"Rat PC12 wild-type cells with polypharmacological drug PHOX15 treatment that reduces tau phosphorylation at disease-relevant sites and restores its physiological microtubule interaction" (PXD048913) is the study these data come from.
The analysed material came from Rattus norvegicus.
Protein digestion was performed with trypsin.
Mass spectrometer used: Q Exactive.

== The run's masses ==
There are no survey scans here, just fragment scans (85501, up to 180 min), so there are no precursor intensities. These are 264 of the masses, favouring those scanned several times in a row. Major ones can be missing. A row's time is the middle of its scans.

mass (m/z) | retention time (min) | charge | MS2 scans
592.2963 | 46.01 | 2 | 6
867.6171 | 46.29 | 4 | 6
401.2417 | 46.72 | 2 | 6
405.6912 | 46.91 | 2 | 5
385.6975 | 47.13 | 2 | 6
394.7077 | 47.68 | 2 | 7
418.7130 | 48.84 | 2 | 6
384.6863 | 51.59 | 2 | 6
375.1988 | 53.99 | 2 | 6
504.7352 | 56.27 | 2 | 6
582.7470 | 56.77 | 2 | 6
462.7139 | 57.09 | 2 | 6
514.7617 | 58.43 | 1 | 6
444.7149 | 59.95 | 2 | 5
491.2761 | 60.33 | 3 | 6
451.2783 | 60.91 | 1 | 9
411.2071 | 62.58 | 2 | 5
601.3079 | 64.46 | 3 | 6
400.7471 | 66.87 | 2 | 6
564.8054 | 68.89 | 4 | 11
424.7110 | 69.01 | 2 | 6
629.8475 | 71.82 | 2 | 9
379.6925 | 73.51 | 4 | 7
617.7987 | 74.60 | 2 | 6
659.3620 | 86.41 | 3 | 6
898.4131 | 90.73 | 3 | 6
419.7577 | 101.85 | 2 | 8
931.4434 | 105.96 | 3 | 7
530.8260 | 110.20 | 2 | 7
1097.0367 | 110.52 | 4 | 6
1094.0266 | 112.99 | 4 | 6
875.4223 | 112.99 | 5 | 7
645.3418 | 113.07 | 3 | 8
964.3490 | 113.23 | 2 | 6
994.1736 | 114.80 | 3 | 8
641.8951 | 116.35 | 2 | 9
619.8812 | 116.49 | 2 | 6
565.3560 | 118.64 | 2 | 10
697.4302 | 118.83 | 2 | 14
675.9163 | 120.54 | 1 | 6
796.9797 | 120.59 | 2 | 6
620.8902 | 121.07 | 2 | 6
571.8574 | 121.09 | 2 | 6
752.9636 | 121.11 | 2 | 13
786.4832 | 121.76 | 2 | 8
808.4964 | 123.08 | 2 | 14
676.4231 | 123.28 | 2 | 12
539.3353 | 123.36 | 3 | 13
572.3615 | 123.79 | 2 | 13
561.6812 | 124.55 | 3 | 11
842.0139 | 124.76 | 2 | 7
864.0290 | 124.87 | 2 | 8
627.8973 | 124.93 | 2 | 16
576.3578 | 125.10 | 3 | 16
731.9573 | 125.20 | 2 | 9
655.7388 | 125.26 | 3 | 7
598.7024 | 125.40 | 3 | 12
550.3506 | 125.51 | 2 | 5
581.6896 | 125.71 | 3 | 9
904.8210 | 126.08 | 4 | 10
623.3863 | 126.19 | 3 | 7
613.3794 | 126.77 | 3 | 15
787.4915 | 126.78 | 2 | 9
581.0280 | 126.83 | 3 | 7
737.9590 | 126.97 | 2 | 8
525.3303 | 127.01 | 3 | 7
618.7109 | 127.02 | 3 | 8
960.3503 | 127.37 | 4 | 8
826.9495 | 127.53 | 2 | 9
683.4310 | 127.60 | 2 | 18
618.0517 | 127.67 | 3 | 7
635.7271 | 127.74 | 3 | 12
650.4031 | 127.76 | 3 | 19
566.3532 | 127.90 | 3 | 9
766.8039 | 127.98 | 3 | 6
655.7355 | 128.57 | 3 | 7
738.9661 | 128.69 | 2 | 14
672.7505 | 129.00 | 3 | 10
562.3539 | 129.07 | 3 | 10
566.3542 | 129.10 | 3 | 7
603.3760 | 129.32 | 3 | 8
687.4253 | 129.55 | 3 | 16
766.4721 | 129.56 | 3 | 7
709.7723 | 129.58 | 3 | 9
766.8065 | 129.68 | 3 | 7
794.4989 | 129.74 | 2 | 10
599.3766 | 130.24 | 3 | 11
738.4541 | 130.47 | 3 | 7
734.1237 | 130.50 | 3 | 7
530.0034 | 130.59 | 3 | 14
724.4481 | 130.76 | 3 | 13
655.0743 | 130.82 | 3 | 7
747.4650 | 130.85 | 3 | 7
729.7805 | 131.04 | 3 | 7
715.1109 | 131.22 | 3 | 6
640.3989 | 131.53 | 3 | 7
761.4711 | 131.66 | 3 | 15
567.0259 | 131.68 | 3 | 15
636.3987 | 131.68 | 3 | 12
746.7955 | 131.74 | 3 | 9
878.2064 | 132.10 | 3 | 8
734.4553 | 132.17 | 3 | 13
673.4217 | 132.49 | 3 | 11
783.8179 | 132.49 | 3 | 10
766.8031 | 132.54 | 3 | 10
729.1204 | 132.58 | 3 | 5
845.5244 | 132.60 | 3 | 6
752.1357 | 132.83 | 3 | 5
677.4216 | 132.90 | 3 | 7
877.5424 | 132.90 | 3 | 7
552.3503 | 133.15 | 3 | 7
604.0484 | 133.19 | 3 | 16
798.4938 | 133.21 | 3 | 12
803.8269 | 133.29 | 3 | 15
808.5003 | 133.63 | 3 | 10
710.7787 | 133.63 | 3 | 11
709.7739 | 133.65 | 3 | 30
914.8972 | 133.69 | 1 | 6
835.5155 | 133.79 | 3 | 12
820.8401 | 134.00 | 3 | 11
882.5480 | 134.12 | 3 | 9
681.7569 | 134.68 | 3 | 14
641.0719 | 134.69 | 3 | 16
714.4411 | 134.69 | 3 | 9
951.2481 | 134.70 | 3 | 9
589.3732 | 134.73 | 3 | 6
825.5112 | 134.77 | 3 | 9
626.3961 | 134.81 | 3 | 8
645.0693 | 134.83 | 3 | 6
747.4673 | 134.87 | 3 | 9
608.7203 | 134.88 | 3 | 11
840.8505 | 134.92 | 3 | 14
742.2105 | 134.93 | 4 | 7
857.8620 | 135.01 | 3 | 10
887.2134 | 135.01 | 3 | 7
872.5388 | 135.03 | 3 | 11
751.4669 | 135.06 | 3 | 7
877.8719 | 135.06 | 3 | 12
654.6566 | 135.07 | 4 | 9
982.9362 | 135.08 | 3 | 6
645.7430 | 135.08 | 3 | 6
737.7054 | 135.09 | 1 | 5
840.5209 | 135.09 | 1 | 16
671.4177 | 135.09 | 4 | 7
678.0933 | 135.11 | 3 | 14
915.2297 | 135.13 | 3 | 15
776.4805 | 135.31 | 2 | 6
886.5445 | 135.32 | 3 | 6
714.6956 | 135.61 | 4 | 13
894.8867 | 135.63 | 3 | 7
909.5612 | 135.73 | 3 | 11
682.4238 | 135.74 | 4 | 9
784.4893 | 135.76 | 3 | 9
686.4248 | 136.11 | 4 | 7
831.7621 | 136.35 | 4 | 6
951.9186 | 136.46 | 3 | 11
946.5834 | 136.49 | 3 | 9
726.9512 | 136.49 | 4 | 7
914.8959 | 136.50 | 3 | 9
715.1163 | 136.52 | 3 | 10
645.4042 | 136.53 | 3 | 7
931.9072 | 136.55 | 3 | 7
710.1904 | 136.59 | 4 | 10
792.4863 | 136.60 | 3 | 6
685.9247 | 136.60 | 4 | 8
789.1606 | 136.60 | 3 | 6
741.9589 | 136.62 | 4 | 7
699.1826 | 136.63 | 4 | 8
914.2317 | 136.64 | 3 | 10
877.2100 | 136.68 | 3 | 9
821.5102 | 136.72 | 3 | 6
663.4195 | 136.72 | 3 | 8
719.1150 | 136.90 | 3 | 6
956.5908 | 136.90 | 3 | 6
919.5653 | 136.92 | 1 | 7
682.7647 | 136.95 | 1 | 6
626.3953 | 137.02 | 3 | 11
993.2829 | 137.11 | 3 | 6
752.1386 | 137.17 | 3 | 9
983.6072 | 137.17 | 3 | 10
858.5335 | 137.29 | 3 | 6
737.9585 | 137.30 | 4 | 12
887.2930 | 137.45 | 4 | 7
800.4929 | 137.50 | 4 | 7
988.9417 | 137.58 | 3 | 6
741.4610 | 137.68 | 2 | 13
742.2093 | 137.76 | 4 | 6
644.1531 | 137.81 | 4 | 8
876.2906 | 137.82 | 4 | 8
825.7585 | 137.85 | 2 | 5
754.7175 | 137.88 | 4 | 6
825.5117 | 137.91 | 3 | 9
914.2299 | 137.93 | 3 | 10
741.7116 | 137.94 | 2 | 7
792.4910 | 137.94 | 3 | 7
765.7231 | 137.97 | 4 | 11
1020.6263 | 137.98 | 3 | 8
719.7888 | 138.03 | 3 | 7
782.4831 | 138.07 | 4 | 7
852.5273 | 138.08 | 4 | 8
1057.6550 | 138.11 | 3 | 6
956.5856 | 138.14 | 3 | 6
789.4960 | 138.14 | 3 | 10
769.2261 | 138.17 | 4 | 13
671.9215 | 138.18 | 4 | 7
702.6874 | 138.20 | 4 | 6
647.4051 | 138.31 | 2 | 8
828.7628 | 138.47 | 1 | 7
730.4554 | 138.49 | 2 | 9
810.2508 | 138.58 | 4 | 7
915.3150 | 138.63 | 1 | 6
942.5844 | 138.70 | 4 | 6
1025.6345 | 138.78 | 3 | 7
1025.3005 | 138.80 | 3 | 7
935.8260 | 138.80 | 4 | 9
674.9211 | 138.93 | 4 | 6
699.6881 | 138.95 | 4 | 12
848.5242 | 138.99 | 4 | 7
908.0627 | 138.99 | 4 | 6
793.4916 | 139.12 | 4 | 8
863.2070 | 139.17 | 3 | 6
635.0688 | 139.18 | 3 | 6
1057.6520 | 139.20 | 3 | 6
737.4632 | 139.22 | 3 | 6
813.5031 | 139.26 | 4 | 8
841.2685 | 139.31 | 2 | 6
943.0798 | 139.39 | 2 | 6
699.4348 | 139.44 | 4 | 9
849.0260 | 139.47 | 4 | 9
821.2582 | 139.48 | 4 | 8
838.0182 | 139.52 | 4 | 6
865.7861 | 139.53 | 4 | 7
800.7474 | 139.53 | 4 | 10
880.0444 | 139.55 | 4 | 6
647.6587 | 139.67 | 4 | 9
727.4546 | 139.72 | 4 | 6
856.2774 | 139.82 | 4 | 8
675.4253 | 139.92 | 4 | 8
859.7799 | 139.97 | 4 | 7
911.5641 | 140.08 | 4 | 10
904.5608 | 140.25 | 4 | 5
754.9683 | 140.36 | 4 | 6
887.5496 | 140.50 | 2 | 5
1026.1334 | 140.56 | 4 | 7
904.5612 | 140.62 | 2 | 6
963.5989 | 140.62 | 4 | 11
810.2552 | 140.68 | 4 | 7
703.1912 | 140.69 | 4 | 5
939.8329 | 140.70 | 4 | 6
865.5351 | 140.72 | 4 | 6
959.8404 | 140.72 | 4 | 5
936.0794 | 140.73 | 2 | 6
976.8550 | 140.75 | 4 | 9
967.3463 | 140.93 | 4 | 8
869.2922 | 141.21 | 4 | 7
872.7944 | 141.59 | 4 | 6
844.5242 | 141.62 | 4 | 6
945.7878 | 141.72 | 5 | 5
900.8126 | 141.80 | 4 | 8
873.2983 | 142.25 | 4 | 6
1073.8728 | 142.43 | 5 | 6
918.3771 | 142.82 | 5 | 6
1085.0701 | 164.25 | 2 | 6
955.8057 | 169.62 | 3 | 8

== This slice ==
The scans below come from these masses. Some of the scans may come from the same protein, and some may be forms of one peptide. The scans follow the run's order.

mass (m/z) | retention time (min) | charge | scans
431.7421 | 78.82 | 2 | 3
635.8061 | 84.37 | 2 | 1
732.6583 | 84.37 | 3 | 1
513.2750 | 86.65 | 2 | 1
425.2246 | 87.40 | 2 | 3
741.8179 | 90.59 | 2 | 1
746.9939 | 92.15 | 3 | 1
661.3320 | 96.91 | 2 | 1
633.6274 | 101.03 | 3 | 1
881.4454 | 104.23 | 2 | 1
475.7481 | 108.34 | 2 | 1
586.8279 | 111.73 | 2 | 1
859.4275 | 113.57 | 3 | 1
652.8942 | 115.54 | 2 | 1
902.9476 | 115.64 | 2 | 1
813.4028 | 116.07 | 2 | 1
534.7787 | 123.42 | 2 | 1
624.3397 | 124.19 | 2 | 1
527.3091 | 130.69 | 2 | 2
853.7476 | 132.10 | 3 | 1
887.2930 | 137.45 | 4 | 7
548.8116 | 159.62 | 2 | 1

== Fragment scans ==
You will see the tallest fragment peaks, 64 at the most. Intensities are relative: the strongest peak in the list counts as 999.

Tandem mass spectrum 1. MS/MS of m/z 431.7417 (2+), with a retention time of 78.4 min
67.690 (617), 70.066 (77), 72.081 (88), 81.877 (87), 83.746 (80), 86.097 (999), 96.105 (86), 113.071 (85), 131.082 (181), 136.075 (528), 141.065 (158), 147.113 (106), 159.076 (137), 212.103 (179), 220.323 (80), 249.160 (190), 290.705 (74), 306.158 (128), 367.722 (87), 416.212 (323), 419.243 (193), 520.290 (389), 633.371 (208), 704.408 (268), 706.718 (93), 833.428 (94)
Marked peaks: imm. L/I 86.097 | a2 131.082 | b2-H2O 141.065 | b2 159.076 | b3-H2O 212.103 | y2 306.158 | y3 419.243 | y4 520.290 | y5 633.371 | y6 704.408
Suggested sequence: GTALTLMR, probable
From: Mitochondrial carnitine/acylcarnitine carrier protein (Slc25a20, P97521)

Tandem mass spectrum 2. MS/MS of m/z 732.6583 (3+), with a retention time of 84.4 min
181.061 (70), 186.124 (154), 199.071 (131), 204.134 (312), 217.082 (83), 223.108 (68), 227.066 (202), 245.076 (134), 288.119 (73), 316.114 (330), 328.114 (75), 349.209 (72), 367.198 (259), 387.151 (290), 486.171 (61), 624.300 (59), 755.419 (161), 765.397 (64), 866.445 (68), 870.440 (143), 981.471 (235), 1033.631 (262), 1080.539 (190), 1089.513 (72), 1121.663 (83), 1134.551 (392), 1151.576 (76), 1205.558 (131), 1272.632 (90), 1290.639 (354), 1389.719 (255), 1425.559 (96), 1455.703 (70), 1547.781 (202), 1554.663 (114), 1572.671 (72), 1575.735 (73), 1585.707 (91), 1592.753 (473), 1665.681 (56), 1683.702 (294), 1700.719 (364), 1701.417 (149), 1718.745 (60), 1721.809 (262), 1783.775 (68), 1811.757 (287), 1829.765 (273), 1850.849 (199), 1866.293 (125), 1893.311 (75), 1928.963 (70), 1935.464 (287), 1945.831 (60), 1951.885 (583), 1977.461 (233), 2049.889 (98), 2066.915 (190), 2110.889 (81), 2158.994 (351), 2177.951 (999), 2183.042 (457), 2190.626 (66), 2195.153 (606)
Marked peaks: y2-H2O 186.124 | y2 204.134 | a2 217.082 | b2-H2O 227.066 | b2 245.076 | b3-H2O 328.114 | y3 367.198 | y5 624.300 | y9 1205.558 | y11 1455.703 | b12-H2O 1554.663 | b12 1572.671 | y12-NH3 1575.735 | y12 1592.753 | b13-H2O 1683.702 | y13 1721.809 | b14-H2O 1811.757 | b14 1829.765 | y14 1850.849 | y15 1951.885 | y16 2066.915
Suggested sequence: EDTEEHHLRDYFEQYGK, secure
From: Heterogeneous nuclear ribonucleoprotein A1 (Hnrnpa1, P04256)

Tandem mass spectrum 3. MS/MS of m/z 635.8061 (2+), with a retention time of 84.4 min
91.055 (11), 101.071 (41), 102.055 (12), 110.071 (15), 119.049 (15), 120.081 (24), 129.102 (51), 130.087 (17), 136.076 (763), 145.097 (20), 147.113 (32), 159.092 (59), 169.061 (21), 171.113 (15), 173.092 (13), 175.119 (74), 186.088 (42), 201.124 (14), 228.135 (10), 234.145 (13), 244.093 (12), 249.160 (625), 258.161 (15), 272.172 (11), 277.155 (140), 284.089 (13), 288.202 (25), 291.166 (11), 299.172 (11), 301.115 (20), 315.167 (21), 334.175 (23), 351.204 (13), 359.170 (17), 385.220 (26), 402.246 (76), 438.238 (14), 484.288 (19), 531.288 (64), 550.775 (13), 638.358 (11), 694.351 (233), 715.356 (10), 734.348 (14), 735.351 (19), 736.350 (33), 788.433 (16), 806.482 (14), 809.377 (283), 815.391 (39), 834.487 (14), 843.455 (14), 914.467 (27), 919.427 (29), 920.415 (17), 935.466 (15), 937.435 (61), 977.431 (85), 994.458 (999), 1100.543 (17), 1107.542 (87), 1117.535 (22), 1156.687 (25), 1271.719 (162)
Marked peaks: imm. Q 101.071 | imm. E 102.055 | imm. Y 136.076 | internal LG 171.113 | y1 175.119 | internal GQ 186.088 | internal NL 228.135 | internal QD 244.093 | a2 249.160 | b2 277.155 | y2 288.202 | internal LGQ 299.172 | internal GQD 301.115 | b3 334.175 | y3-NH3 385.220 | y3 402.246 | y4 531.288 | y5 694.351 | y6 809.377 | y7-H2O 919.427 | y7-NH3 920.415 | y7 937.435 | y8-NH3 977.431 | y8 994.458 | y9 1107.542
Suggested sequence: YLGQDYENLR, secure
From: Calpain-1 catalytic subunit (Capn1, P97571)

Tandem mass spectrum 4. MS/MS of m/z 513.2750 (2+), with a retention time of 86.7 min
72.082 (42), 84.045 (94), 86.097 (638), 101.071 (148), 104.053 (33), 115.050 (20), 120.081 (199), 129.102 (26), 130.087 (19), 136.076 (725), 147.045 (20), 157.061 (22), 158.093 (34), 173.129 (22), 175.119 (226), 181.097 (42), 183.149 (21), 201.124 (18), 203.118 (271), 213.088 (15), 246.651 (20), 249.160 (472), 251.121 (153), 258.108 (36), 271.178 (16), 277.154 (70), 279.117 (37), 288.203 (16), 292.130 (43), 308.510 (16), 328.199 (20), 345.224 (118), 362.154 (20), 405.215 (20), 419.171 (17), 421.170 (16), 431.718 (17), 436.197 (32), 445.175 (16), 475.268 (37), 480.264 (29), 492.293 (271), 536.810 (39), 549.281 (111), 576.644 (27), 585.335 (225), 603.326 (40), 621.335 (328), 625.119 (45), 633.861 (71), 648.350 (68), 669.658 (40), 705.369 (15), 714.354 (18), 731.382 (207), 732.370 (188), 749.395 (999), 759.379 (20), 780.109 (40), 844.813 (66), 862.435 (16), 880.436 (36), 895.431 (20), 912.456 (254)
Marked peaks: imm. E-H2O 84.045 | imm. L/I 86.097 | imm. Q 101.071 | imm. F 120.081 | imm. Y 136.076 | y1-NH3 158.093 | y1 175.119 | y4++ 246.651 | a2 249.160 | internal QE 258.108 | y2-NH3 271.178 | b2 277.154 | y2 288.203 | internal YQ 292.130 | y3-NH3 328.199 | y3 345.224 | b3 405.215 | internal YQE 421.170 | y4-NH3 475.268 | y4 492.293 | y5-H2O 603.326 | y5 621.335 | y6-H2O 731.382 | y6-NH3 732.370 | y6 749.395 | y7-NH3 895.431 | y7 912.456
Suggested sequence: LYQEFGIR, secure
From: Mitochondrial carnitine/acylcarnitine carrier protein (Slc25a20, P97521)

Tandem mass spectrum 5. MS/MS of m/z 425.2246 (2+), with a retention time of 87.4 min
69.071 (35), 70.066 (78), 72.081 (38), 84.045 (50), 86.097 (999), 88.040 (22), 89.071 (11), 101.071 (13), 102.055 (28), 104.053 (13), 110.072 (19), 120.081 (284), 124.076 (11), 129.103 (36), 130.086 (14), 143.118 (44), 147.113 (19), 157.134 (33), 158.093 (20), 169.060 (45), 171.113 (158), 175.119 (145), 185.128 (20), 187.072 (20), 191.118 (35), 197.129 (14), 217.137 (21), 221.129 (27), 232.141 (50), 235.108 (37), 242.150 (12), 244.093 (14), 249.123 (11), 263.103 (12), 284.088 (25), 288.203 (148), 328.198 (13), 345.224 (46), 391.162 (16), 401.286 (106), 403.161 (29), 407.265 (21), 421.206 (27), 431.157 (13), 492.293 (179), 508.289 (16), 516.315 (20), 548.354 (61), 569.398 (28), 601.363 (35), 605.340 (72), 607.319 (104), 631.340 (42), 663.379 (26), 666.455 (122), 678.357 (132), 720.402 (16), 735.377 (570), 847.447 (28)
Marked peaks: imm. E-H2O 84.045 | imm. L/I 86.097 | imm. D 88.040 | a1 102.055 | imm. F 120.081 | y1-NH3 158.093 | b2-H2O 169.060 | y1 175.119 | b2 187.072 | internal DF-CO 235.108 | internal DF 263.103 | b3-H2O 284.088 | y2 288.203 | y3 401.286 | b4-H2O 431.157 | y4 548.354 | y5 663.379 | y6 720.402
Suggested sequence: EGDFLLR, probable
From: Calpain-1 catalytic subunit (Capn1, P97571)
Likely interfering peptide: IGADFLGR/2 at m/z 424.74, with b2 171.113 | y2 232.141 | b3 242.150 | y3 345.224 | y4 492.293 | y5 607.319 | y6 678.357 | y7 735.377

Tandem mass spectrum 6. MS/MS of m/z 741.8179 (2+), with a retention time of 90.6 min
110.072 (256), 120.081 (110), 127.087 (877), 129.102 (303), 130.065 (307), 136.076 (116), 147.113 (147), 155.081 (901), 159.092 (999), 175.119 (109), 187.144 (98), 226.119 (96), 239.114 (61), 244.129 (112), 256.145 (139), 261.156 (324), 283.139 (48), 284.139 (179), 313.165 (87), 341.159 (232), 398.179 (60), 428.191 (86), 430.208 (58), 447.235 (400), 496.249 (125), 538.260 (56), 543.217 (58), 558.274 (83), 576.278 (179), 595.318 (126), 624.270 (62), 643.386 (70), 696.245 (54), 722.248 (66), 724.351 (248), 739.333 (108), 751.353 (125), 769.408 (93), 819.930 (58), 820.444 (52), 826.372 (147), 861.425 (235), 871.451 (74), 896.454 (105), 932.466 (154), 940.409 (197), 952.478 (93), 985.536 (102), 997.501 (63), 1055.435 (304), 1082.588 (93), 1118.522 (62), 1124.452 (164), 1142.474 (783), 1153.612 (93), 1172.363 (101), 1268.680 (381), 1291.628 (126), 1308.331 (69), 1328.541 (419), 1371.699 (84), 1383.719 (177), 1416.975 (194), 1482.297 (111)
Marked peaks: a2 127.087 | y1-H2O 129.102 | imm. Y 136.076 | y1 147.113 | b2 155.081 | imm. W 159.092 | y2-NH3 244.129 | internal PW-CO 256.145 | y2 261.156 | internal PW 284.139 | a3 313.165 | b3 341.159 | b4 428.191 | y3-NH3 430.208 | y3 447.235 | b5 543.217 | y4-H2O 558.274 | y4 576.278 | y5 739.333 | y6 826.372 | y7 940.409 | y8 1055.435 | y9-H2O 1124.452 | y9 1142.474 | y10 1328.541
Suggested sequence: GPWSDNSYEWNK, secure
From: Calpain-1 catalytic subunit (Capn1, P97571)

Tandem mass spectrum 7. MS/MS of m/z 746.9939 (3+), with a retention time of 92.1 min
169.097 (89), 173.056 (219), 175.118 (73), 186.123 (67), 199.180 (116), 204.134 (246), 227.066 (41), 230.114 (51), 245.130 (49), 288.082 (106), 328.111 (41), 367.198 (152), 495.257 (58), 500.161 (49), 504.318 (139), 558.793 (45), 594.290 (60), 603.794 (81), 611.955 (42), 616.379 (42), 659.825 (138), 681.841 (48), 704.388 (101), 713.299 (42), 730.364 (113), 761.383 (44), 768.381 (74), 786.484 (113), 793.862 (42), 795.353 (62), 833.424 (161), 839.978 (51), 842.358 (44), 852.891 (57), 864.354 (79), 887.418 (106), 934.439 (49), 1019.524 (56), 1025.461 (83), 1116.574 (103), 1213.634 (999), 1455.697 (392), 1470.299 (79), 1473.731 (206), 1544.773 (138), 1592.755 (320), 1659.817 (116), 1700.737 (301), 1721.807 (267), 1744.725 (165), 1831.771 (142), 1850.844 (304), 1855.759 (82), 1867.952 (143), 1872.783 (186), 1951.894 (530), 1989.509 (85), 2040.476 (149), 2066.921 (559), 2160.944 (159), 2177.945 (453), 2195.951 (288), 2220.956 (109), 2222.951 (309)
Against scan 2, the neutral mass is about 43.01 Da heavier. The peaks in common include scan 2's y2, y3, y11, y12, y13, y14, y15 and y16. Moved by the same mass: that scan's b2 to 288.082, b14 to 1872.783.
Marked peaks: b1 173.056 | y2-H2O 186.123 | y2 204.134 | b2 288.082 | y3 367.198 | y4 495.257 | b4-H2O 500.161 | y10++ 659.825 | y13-NH3++ 852.891 | b13-NH3++ 864.354 | y7 934.439 | y16-NH3++ 1025.461 | y11 1455.697 | y12 1592.755 | y13 1721.807 | b13 1744.725 | y14 1850.844 | b14-NH3 1855.759 | b14 1872.783 | y15 1951.894 | y16 2066.921
Suggested sequence: (+43.01)-EDTEEHHLRDYFEQYGK, probable
From: Heterogeneous nuclear ribonucleoprotein A1 (Hnrnpa1, P04256)

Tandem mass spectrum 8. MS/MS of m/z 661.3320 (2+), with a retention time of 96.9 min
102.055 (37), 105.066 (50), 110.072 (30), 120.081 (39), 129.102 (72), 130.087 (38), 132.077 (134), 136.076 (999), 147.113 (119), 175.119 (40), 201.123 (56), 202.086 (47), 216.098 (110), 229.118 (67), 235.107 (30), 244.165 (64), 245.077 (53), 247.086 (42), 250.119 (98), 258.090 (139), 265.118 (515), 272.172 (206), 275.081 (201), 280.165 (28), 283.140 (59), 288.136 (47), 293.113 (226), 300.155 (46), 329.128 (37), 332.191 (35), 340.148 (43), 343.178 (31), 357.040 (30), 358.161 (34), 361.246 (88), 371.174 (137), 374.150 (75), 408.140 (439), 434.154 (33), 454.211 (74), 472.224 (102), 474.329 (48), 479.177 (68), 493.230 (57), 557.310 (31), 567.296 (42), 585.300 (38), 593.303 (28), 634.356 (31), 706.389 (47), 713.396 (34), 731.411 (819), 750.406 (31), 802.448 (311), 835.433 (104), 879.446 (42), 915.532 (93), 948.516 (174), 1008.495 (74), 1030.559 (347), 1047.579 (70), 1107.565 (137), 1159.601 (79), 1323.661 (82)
Marked peaks: imm. E 102.055 | imm. F 120.081 | y1-H2O 129.102 | y1-NH3 130.087 | y1 147.113 | a2 247.086 | b2 275.081 | y3 332.191 | b3 374.150 | y5 593.303 | y6 706.389 | y7 835.433 | y8 948.516 | y9-NH3 1030.559 | y9 1047.579
Suggested sequence: NC(+57.02)VIELNFGQK, secure
From: Heterogeneous nuclear ribonucleoprotein U-like protein 2 (Hnrnpul2, A6HZV0)
Likely interfering peptide: YEDLAPC(+57.02)ITLK/2 at m/z 661.84, with b2 293.113 | y3 361.246 | b3 408.140 | y4 474.329 | y5 634.356 | y6 731.411 | y7 802.448 | y8 915.532 | y10 1159.601

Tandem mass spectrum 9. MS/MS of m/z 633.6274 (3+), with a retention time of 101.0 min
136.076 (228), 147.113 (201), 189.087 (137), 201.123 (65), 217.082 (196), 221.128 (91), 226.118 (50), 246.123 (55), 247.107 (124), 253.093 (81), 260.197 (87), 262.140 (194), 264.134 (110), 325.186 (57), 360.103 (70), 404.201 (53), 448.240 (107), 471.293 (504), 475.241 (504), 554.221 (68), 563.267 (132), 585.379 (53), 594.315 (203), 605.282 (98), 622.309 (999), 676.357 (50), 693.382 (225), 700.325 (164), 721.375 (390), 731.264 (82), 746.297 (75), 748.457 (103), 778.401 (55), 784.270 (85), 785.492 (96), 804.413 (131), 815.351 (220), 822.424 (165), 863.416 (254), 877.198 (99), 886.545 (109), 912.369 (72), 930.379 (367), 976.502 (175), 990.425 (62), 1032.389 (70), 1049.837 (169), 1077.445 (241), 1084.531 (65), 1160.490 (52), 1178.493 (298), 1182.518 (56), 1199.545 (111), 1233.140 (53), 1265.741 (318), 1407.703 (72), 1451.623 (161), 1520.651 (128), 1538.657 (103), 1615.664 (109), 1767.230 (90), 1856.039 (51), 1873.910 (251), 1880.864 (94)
Marked peaks: y1 147.113 | internal VT 201.123 | internal DH 253.093 | y2 262.140 | b3 404.201 | y4 448.240 | b4 475.241 | y5 563.267 | a5 594.315 | b5-NH3 605.282 | b5 622.309 | a6 693.382 | y6 700.325 | b6 721.375 | b7-H2O 804.413 | y7 815.351 | b7 822.424 | y8-H2O 912.369 | y8 930.379 | y9 1077.445 | y10-H2O 1160.490 | y10 1178.493 | b10-NH3 1182.518 | b10 1199.545 | b12 1451.623 | b13-H2O 1520.651 | b13 1538.657
Suggested sequence: (+43.01)-RGFAFVTFDDHDSVDK, probable
From: Heterogeneous nuclear ribonucleoprotein A1 (Hnrnpa1, P04256)

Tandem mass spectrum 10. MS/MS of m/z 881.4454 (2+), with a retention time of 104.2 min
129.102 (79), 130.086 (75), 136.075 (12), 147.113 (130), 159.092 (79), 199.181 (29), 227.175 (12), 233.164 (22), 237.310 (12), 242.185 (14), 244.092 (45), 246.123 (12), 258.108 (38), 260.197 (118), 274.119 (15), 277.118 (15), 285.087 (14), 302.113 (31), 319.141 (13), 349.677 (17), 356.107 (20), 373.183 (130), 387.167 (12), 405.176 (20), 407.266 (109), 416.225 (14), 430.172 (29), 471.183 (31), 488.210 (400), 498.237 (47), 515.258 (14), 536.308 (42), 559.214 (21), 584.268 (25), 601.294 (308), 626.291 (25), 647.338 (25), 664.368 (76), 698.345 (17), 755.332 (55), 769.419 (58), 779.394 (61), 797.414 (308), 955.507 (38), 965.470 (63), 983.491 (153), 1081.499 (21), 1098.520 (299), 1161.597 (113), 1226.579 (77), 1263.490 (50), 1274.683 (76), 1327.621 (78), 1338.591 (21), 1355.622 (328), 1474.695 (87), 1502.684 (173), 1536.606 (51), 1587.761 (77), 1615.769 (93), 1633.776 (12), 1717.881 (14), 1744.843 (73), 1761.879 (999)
Marked peaks: y1-H2O 129.102 | y1-NH3 130.086 | y1 147.113 | imm. W 159.092 | y2-H2O 242.185 | internal DQ 244.092 | internal QE 258.108 | y2 260.197 | internal WD-CO 274.119 | internal EF 277.118 | internal WD 302.113 | b3 373.183 | internal QEF-H2O 387.167 | internal QEF 405.176 | y3 407.266 | internal WDQ 430.172 | b4-NH3 471.183 | b4 488.210 | internal PVWD 498.237 | y4 536.308 | internal WDQE 559.214 | b5-NH3 584.268 | b5 601.294 | internal PVWDQ 626.291 | y5-NH3 647.338 | y5 664.368 | b6 698.345 | internal PVWDQE 755.332 | a7 769.419 | y6 779.394 | b7 797.414 | y7 965.470 | b8 983.491 | b9-NH3 1081.499 | b9 1098.520 | y9 1161.597 | b10 1226.579 | y10 1274.683 | a11 1327.621 | b11-NH3 1338.591 | b11 1355.622 | a12 1474.695 | b12 1502.684 | y13-H2O 1587.761 | b13 1615.769 | prec 1761.879
Suggested sequence: RTDDIPVWDQEFLK, secure
From: S-phase kinase-associated protein 1 (Skp1, Q6PEC4)

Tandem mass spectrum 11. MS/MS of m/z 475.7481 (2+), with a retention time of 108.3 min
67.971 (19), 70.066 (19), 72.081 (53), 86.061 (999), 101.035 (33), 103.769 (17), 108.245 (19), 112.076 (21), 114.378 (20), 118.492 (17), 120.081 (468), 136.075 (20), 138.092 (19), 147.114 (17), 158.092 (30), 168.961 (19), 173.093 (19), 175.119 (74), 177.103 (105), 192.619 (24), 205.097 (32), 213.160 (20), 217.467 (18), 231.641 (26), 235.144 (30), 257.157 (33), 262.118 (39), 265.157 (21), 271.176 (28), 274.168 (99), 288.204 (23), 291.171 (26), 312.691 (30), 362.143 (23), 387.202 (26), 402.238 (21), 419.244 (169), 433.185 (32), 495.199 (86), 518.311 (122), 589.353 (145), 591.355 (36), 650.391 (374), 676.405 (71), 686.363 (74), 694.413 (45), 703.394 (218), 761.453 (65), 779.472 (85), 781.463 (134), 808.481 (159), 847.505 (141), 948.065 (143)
Marked peaks: imm. V 72.081 | b1 101.035 | imm. F 120.081 | y1-NH3 158.092 | y1 175.119 | y2-NH3 271.176 | y2 288.204 | b3 362.143 | y3 419.244 | b4 433.185 | y4 518.311 | y5 589.353 | y6-NH3 686.363 | y6 703.394
Suggested sequence: (+43.01)-GFNAVMIR, probable
From: Mitochondrial carnitine/acylcarnitine carrier protein (Slc25a20, P97521)

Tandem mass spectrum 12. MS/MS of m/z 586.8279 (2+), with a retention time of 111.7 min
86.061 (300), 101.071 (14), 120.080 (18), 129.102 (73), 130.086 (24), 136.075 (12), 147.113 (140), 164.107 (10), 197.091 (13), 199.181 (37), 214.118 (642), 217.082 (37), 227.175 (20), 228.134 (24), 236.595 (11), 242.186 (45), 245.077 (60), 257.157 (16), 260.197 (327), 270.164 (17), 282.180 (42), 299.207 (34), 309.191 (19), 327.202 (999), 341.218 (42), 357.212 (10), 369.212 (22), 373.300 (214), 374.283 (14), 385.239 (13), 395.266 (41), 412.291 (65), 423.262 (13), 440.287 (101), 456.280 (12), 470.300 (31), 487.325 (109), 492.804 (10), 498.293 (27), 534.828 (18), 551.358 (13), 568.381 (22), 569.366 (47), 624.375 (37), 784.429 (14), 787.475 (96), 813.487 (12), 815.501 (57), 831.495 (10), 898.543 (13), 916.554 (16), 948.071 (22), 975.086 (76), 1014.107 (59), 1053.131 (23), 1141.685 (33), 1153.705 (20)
Marked peaks: imm. Q 101.071 | y1-H2O 129.102 | y1-NH3 130.086 | y1 147.113 | a2 217.082 | y2-H2O 242.186 | b2 245.077 | y2 260.197 | y4-H2O 412.291 | y9-NH3++ 456.280 | y5-NH3 470.300 | y5 487.325 | y8 815.501
Suggested sequence: DEISQLGGLLK, secure
From: Golgin subfamily A member 4 (Golga4, Q5U4E6)

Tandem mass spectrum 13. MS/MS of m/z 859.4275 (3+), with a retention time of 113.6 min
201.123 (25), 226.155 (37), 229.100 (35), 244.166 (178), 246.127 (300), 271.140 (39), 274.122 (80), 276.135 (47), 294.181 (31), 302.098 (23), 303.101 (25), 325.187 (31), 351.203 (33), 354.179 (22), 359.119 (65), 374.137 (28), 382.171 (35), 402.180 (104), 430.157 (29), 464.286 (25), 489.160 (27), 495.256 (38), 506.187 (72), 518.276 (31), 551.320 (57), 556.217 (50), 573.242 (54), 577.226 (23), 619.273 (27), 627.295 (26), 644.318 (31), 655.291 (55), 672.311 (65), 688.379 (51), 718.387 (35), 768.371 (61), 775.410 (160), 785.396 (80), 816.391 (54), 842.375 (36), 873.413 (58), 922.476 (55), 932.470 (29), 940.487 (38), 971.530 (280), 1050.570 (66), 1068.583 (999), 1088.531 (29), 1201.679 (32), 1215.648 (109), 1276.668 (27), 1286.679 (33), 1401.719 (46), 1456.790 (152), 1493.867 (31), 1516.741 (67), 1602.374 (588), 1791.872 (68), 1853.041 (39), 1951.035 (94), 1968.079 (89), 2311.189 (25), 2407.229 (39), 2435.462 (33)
Marked peaks: internal SL 201.123 | a2 246.127 | internal NGV 271.140 | b2 274.122 | internal FQ 276.135 | y2 294.181 | internal DDA 302.098 | y3 351.203 | internal QDD 359.119 | b3 402.180 | internal QDDA 430.157 | y4 464.286 | internal FQDD 506.187 | y5 551.320 | b5-NH3 556.217 | b5 573.242 | a6 644.318 | b6-NH3 655.291 | b6 672.311 | y6 688.379 | b7-NH3 768.371 | y7 775.410 | b7 785.396 | b8 932.470 | y9 971.530 | y10-H2O 1050.570 | y10 1068.583 | y11 1215.648 | y12 1286.679 | y13 1401.719 | y14 1516.741 | y16 1791.872
Suggested sequence: C(+57.02)LQNGVLFQDDAFPPVSHSLGFK, secure
From: Calpain-1 catalytic subunit (Capn1, P97571)

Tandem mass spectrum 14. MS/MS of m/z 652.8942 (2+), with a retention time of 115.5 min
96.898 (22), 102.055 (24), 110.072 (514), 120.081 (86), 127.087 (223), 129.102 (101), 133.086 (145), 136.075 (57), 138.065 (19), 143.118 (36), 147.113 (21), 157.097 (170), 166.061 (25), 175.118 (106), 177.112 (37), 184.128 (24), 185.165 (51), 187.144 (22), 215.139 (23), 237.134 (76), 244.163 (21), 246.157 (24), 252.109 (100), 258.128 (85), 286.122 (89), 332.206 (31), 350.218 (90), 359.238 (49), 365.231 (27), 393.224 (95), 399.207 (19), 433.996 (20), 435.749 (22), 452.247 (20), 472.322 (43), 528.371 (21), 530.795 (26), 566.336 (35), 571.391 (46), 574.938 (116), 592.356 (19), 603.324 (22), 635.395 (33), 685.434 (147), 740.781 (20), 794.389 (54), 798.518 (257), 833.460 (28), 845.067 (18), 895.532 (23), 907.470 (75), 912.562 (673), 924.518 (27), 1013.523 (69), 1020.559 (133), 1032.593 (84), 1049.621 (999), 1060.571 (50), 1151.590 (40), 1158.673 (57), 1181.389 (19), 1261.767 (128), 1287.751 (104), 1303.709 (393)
Marked peaks: imm. H 110.072 | a1 129.102 | b1 157.097 | y1 175.118 | internal VH 237.134 | y2 246.157 | internal HN 252.109 | y3 359.238 | a3 365.231 | b3 393.224 | y4 472.322 | y10-NH3++ 566.336 | y5 571.391 | b5-NH3 603.324 | y6 685.434 | y7 798.518 | b7 833.460 | y8-NH3 895.532 | y8 912.562 | y9-NH3 1032.593 | y9 1049.621
Suggested sequence: (+43.01)-LVHNLNVILAR, probable
From: Alpha-2-macroglobulin receptor-associated protein (Lrpap1, Q99068)

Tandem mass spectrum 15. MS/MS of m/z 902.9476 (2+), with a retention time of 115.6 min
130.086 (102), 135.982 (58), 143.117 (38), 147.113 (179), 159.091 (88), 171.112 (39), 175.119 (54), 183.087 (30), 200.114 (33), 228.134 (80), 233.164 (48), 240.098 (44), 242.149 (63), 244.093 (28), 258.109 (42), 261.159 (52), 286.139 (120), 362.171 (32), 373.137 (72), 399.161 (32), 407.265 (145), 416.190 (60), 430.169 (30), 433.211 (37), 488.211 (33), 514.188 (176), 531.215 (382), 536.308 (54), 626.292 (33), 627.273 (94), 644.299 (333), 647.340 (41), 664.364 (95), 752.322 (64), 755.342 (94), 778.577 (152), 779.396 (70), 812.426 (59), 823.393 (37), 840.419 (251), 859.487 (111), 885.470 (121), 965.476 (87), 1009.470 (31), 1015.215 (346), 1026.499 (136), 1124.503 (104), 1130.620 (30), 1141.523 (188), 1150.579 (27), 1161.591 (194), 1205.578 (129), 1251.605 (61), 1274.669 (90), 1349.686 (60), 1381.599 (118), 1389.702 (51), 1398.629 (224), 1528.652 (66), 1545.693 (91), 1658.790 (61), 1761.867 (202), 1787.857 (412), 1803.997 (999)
Relative to scan 10, this peptide measures about 43.00 Da heavier. Recurring here: that scan's y1, y3, y4, y5, y6, y7, y9 and y10. Moved by the same mass: that scan's b3 to 416.190, b4 to 531.215, b5 to 644.299, b7 to 840.419, b8 to 1026.499.
Marked peaks: y1-NH3 130.086 | y1 147.113 | imm. W 159.091 | b1 200.114 | internal FL-CO 233.164 | internal QE-H2O 240.098 | internal DQ 244.093 | internal QE 258.109 | internal FL 261.159 | internal DQE 373.137 | b3-NH3 399.161 | y3 407.265 | b3 416.190 | internal WDQ 430.169 | b4-NH3 514.188 | b4 531.215 | y4 536.308 | b5-H2O 626.292 | b5-NH3 627.273 | b5 644.299 | y5-NH3 647.340 | y5 664.364 | y6 779.396 | a7 812.426 | b7-NH3 823.393 | b7 840.419 | y7 965.476 | b8-NH3 1009.470 | b8 1026.499 | b9-NH3 1124.503 | b9 1141.523 | y9 1161.591 | y10 1274.669 | b11-NH3 1381.599 | y11 1389.702 | b11 1398.629 | b12 1545.693 | b13 1658.790
Suggested sequence: (+43.01)-RTDDIPVWDQEFLK, probable
From: S-phase kinase-associated protein 1 (Skp1, Q6PEC4)

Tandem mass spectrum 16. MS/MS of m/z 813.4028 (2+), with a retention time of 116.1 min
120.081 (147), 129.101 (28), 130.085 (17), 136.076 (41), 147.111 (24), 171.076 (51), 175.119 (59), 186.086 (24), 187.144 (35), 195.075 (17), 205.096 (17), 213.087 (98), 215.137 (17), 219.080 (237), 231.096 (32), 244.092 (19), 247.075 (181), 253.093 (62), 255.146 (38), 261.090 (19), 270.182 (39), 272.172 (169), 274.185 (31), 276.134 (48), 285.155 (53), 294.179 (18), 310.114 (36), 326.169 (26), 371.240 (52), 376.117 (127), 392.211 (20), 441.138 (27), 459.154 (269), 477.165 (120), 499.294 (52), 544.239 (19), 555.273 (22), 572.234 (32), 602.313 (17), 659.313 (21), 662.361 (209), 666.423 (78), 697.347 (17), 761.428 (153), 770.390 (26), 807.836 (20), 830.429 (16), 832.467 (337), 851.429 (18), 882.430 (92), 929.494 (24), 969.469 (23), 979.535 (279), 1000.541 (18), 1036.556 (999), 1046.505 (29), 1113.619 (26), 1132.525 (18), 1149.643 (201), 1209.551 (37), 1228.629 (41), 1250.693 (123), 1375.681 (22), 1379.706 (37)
Marked peaks: imm. F 120.081 | imm. Y 136.076 | y1 175.119 | internal TI-CO 187.144 | internal GF 205.096 | internal ET-H2O 213.087 | internal TI 215.137 | a2 219.080 | internal ET 231.096 | b2 247.075 | y2-NH3 255.146 | internal ME 261.090 | y2 272.172 | internal GFA 276.134 | y3 371.240 | b3 376.117 | b4-H2O 459.154 | b4 477.165 | y4 499.294 | b5-H2O 572.234 | y5 662.361 | y6 761.428 | y7 832.467 | y8 979.535 | y9 1036.556 | y10 1149.643 | y11 1250.693
Suggested sequence: DMETIGFAVYQVPR, secure
From: Calpain-1 catalytic subunit (Capn1, P97571)

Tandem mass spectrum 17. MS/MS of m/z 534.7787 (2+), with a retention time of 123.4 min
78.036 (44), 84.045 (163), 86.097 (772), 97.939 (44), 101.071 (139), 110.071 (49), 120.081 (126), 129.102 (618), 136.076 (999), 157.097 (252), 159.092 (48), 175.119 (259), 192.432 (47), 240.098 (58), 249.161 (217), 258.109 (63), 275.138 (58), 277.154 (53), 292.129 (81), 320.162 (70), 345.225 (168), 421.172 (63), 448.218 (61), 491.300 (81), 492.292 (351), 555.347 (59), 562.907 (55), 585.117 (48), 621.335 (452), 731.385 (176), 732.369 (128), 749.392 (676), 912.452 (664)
Compared with scan 4, this peptide measures about 43.01 Da heavier. The peaks in common include that scan's y1, y3, y4, y5, y6 and y7. Moved by the same mass: that scan's b2 to 320.162, b3 to 448.218.
Marked peaks: imm. E-H2O 84.045 | imm. L/I 86.097 | imm. Q 101.071 | imm. F 120.081 | a1 129.102 | imm. Y 136.076 | b1 157.097 | y1 175.119 | internal QE-H2O 240.098 | internal QE 258.109 | internal YQ 292.129 | b2 320.162 | y3 345.225 | internal YQE 421.172 | b3 448.218 | y4 492.292 | y5 621.335 | y6-H2O 731.385 | y6-NH3 732.369 | y6 749.392 | y7 912.452
Suggested sequence: (+43.01)-LYQEFGIR, probable
From: Mitochondrial carnitine/acylcarnitine carrier protein (Slc25a20, P97521)

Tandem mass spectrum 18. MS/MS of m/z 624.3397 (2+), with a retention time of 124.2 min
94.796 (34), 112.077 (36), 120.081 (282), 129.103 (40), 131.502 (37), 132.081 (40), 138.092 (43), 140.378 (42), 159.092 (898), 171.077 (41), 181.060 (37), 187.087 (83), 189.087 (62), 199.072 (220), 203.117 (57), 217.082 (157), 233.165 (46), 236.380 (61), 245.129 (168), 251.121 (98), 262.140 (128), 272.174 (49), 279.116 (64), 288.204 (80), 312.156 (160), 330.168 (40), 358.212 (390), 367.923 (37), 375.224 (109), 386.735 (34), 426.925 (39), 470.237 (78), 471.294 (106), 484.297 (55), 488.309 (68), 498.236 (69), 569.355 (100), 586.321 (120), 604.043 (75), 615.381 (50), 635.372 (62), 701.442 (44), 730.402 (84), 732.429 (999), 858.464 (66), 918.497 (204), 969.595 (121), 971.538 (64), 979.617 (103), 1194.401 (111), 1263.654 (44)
Marked peaks: imm. F 120.081 | y1-H2O 129.103 | imm. W 159.092 | a2 189.087 | b2-H2O 199.072 | b2 217.082 | internal PF 245.129 | y2 262.140 | b3-H2O 312.156 | b3 330.168 | internal PFL 358.212 | y3 375.224 | internal PFLI 471.294 | y4 488.309 | b4-H2O 498.236 | internal PFLID 586.321 | y5 635.372 | y6 732.429
Suggested sequence: ESLWPFLIDK, secure
From: Methionine adenosyltransferase 2 subunit beta (Mat2b, Q5U2R0)

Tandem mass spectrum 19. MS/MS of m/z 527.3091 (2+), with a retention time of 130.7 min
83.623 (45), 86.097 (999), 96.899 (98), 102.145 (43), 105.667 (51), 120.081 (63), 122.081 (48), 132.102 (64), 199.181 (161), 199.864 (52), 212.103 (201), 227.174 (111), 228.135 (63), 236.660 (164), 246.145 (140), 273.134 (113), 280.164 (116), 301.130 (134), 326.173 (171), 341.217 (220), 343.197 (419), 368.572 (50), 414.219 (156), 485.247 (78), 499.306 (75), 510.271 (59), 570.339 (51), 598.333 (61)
Marked peaks: imm. L/I 86.097 | y1 132.102 | a2 199.181 | internal PN 212.103 | b2 227.174 | y2-H2O 228.135 | y2 246.145 | internal NW-CO 273.134 | internal NW 301.130 | y3-NH3 326.173 | b3 341.217 | y3 343.197 | internal NWIA 485.247 | b4-NH3 510.271
Suggested sequence: ILNWIAPNL, secure
From: Mitochondrial carnitine/acylcarnitine carrier protein (Slc25a20, P97521)

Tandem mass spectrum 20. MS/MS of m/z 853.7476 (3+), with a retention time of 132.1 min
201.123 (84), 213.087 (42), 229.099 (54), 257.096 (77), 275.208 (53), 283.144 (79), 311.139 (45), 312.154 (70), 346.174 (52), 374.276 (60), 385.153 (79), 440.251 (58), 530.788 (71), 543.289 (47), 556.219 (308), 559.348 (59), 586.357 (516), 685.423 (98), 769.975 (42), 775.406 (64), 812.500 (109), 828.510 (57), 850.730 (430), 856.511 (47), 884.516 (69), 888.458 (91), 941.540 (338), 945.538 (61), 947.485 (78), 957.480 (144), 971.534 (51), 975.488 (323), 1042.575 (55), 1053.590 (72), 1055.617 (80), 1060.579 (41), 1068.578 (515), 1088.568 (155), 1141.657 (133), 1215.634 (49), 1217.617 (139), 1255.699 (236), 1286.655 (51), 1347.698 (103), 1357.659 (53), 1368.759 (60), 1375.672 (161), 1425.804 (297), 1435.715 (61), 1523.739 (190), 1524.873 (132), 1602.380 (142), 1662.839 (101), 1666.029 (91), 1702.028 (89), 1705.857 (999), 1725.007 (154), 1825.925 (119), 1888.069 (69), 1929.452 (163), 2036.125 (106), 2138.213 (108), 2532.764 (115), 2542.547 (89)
Marked peaks: a2 229.099 | b2 257.096 | b3 385.153 | b5 556.219 | y7 775.406 | y9 971.534 | y10 1068.578 | y11 1215.634
Suggested sequence: C(+39.99)LQNGVLFQDDAFPPVSHSLGFK, uncertain
From: Calpain-1 catalytic subunit (Capn1, P97571), if the peptide is right

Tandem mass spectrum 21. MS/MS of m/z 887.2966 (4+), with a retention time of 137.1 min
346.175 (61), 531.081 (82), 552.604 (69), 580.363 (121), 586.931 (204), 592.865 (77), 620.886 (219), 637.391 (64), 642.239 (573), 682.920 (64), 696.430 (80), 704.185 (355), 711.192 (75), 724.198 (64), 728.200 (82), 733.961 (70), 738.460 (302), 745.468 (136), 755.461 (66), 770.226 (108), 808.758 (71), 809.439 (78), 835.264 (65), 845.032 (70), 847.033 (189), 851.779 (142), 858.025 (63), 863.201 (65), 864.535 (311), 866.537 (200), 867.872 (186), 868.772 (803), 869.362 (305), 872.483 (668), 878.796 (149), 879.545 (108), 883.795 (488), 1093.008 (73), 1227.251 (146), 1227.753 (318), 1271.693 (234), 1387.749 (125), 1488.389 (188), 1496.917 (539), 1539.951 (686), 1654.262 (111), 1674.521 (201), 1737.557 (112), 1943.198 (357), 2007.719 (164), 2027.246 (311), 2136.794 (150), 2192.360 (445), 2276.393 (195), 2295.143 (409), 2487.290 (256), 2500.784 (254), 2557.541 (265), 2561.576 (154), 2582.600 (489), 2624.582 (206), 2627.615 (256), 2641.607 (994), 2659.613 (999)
Marked peaks: no assignments
Suggested sequence: not identified

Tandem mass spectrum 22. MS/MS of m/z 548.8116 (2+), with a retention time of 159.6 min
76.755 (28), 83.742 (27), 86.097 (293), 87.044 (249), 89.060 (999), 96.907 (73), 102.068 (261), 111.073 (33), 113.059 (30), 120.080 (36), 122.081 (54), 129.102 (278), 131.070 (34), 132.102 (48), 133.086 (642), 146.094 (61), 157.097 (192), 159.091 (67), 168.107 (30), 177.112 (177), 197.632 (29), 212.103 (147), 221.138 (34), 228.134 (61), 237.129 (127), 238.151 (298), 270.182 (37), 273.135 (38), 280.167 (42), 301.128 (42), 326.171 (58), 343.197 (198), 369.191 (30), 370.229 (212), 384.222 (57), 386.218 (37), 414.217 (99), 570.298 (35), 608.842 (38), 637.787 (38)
Against scan 19, this peptide measures about 43.01 Da heavier. Recurring here: scan 19's y1 and y3. Moved by the same mass: scan 19's b2 to 270.182, b3 to 384.222.
Marked peaks: imm. L/I 86.097 | a1 129.102 | y1 132.102 | b1 157.097 | imm. W 159.091 | y2-H2O 228.134 | b2 270.182 | y3-NH3 326.171 | y3 343.197 | b3 384.222 | b4 570.298
Suggested sequence: (+43.01)-ILNWIAPNL, favoured
From: Mitochondrial carnitine/acylcarnitine carrier protein (Slc25a20, P97521), if the peptide is right

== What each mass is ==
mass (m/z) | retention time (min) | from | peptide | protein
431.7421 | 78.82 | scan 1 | GTALTLMR | Slc25a20
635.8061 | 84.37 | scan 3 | YLGQDYENLR | Capn1
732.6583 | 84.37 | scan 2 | EDTEEHHLRDYFEQYGK | Hnrnpa1
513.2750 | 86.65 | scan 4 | LYQEFGIR | Slc25a20
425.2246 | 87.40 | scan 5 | EGDFLLR | Capn1
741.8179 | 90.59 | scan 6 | GPWSDNSYEWNK | Capn1
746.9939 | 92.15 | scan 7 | (+43.01)-EDTEEHHLRDYFEQYGK | Hnrnpa1
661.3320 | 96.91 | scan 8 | NC(+57.02)VIELNFGQK | Hnrnpul2
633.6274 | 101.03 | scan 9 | (+43.01)-RGFAFVTFDDHDSVDK | Hnrnpa1
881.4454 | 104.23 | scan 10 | RTDDIPVWDQEFLK | Skp1
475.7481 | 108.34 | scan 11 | (+43.01)-GFNAVMIR | Slc25a20
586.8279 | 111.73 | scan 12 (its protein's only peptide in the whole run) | DEISQLGGLLK | Golga4 (rests on one peptide)
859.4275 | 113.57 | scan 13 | C(+57.02)LQNGVLFQDDAFPPVSHSLGFK | Capn1
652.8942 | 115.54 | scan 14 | (+43.01)-LVHNLNVILAR | Lrpap1
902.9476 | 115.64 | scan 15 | (+43.01)-RTDDIPVWDQEFLK | Skp1
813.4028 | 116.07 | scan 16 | DMETIGFAVYQVPR | Capn1
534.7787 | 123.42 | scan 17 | (+43.01)-LYQEFGIR | Slc25a20
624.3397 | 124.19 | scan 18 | ESLWPFLIDK | Mat2b
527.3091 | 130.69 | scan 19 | ILNWIAPNL | Slc25a20
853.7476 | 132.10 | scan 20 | C(+39.99)LQNGVLFQDDAFPPVSHSLGFK (only a guess) | Capn1, if the peptide is right
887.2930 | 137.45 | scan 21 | unassigned | -
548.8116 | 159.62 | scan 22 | (+43.01)-ILNWIAPNL (uncertain) | Slc25a20, if the peptide is right

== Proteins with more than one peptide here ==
- Scans 1, 4, 11, 17 and 19: 4 peptides of Mitochondrial carnitine/acylcarnitine carrier protein (Slc25a20, P97521). These scans cover residues 159-166, 171-178, 268-275 and 293-301 of its 301 residues. Scan 22 may belong here too.
- Scans 2, 7 and 9: 2 peptides of Heterogeneous nuclear ribonucleoprotein A1 (Hnrnpa1, P04256). These scans cover residues 114-130 and 146-161 of its 320 residues.
- Scans 3, 5, 6, 13 and 16: 5 peptides of Calpain-1 catalytic subunit (Capn1, P97571). These scans cover residues 37-46, 49-71, 305-316, 437-450 and 505-511 of its 713 residues. Scan 20 may belong here too.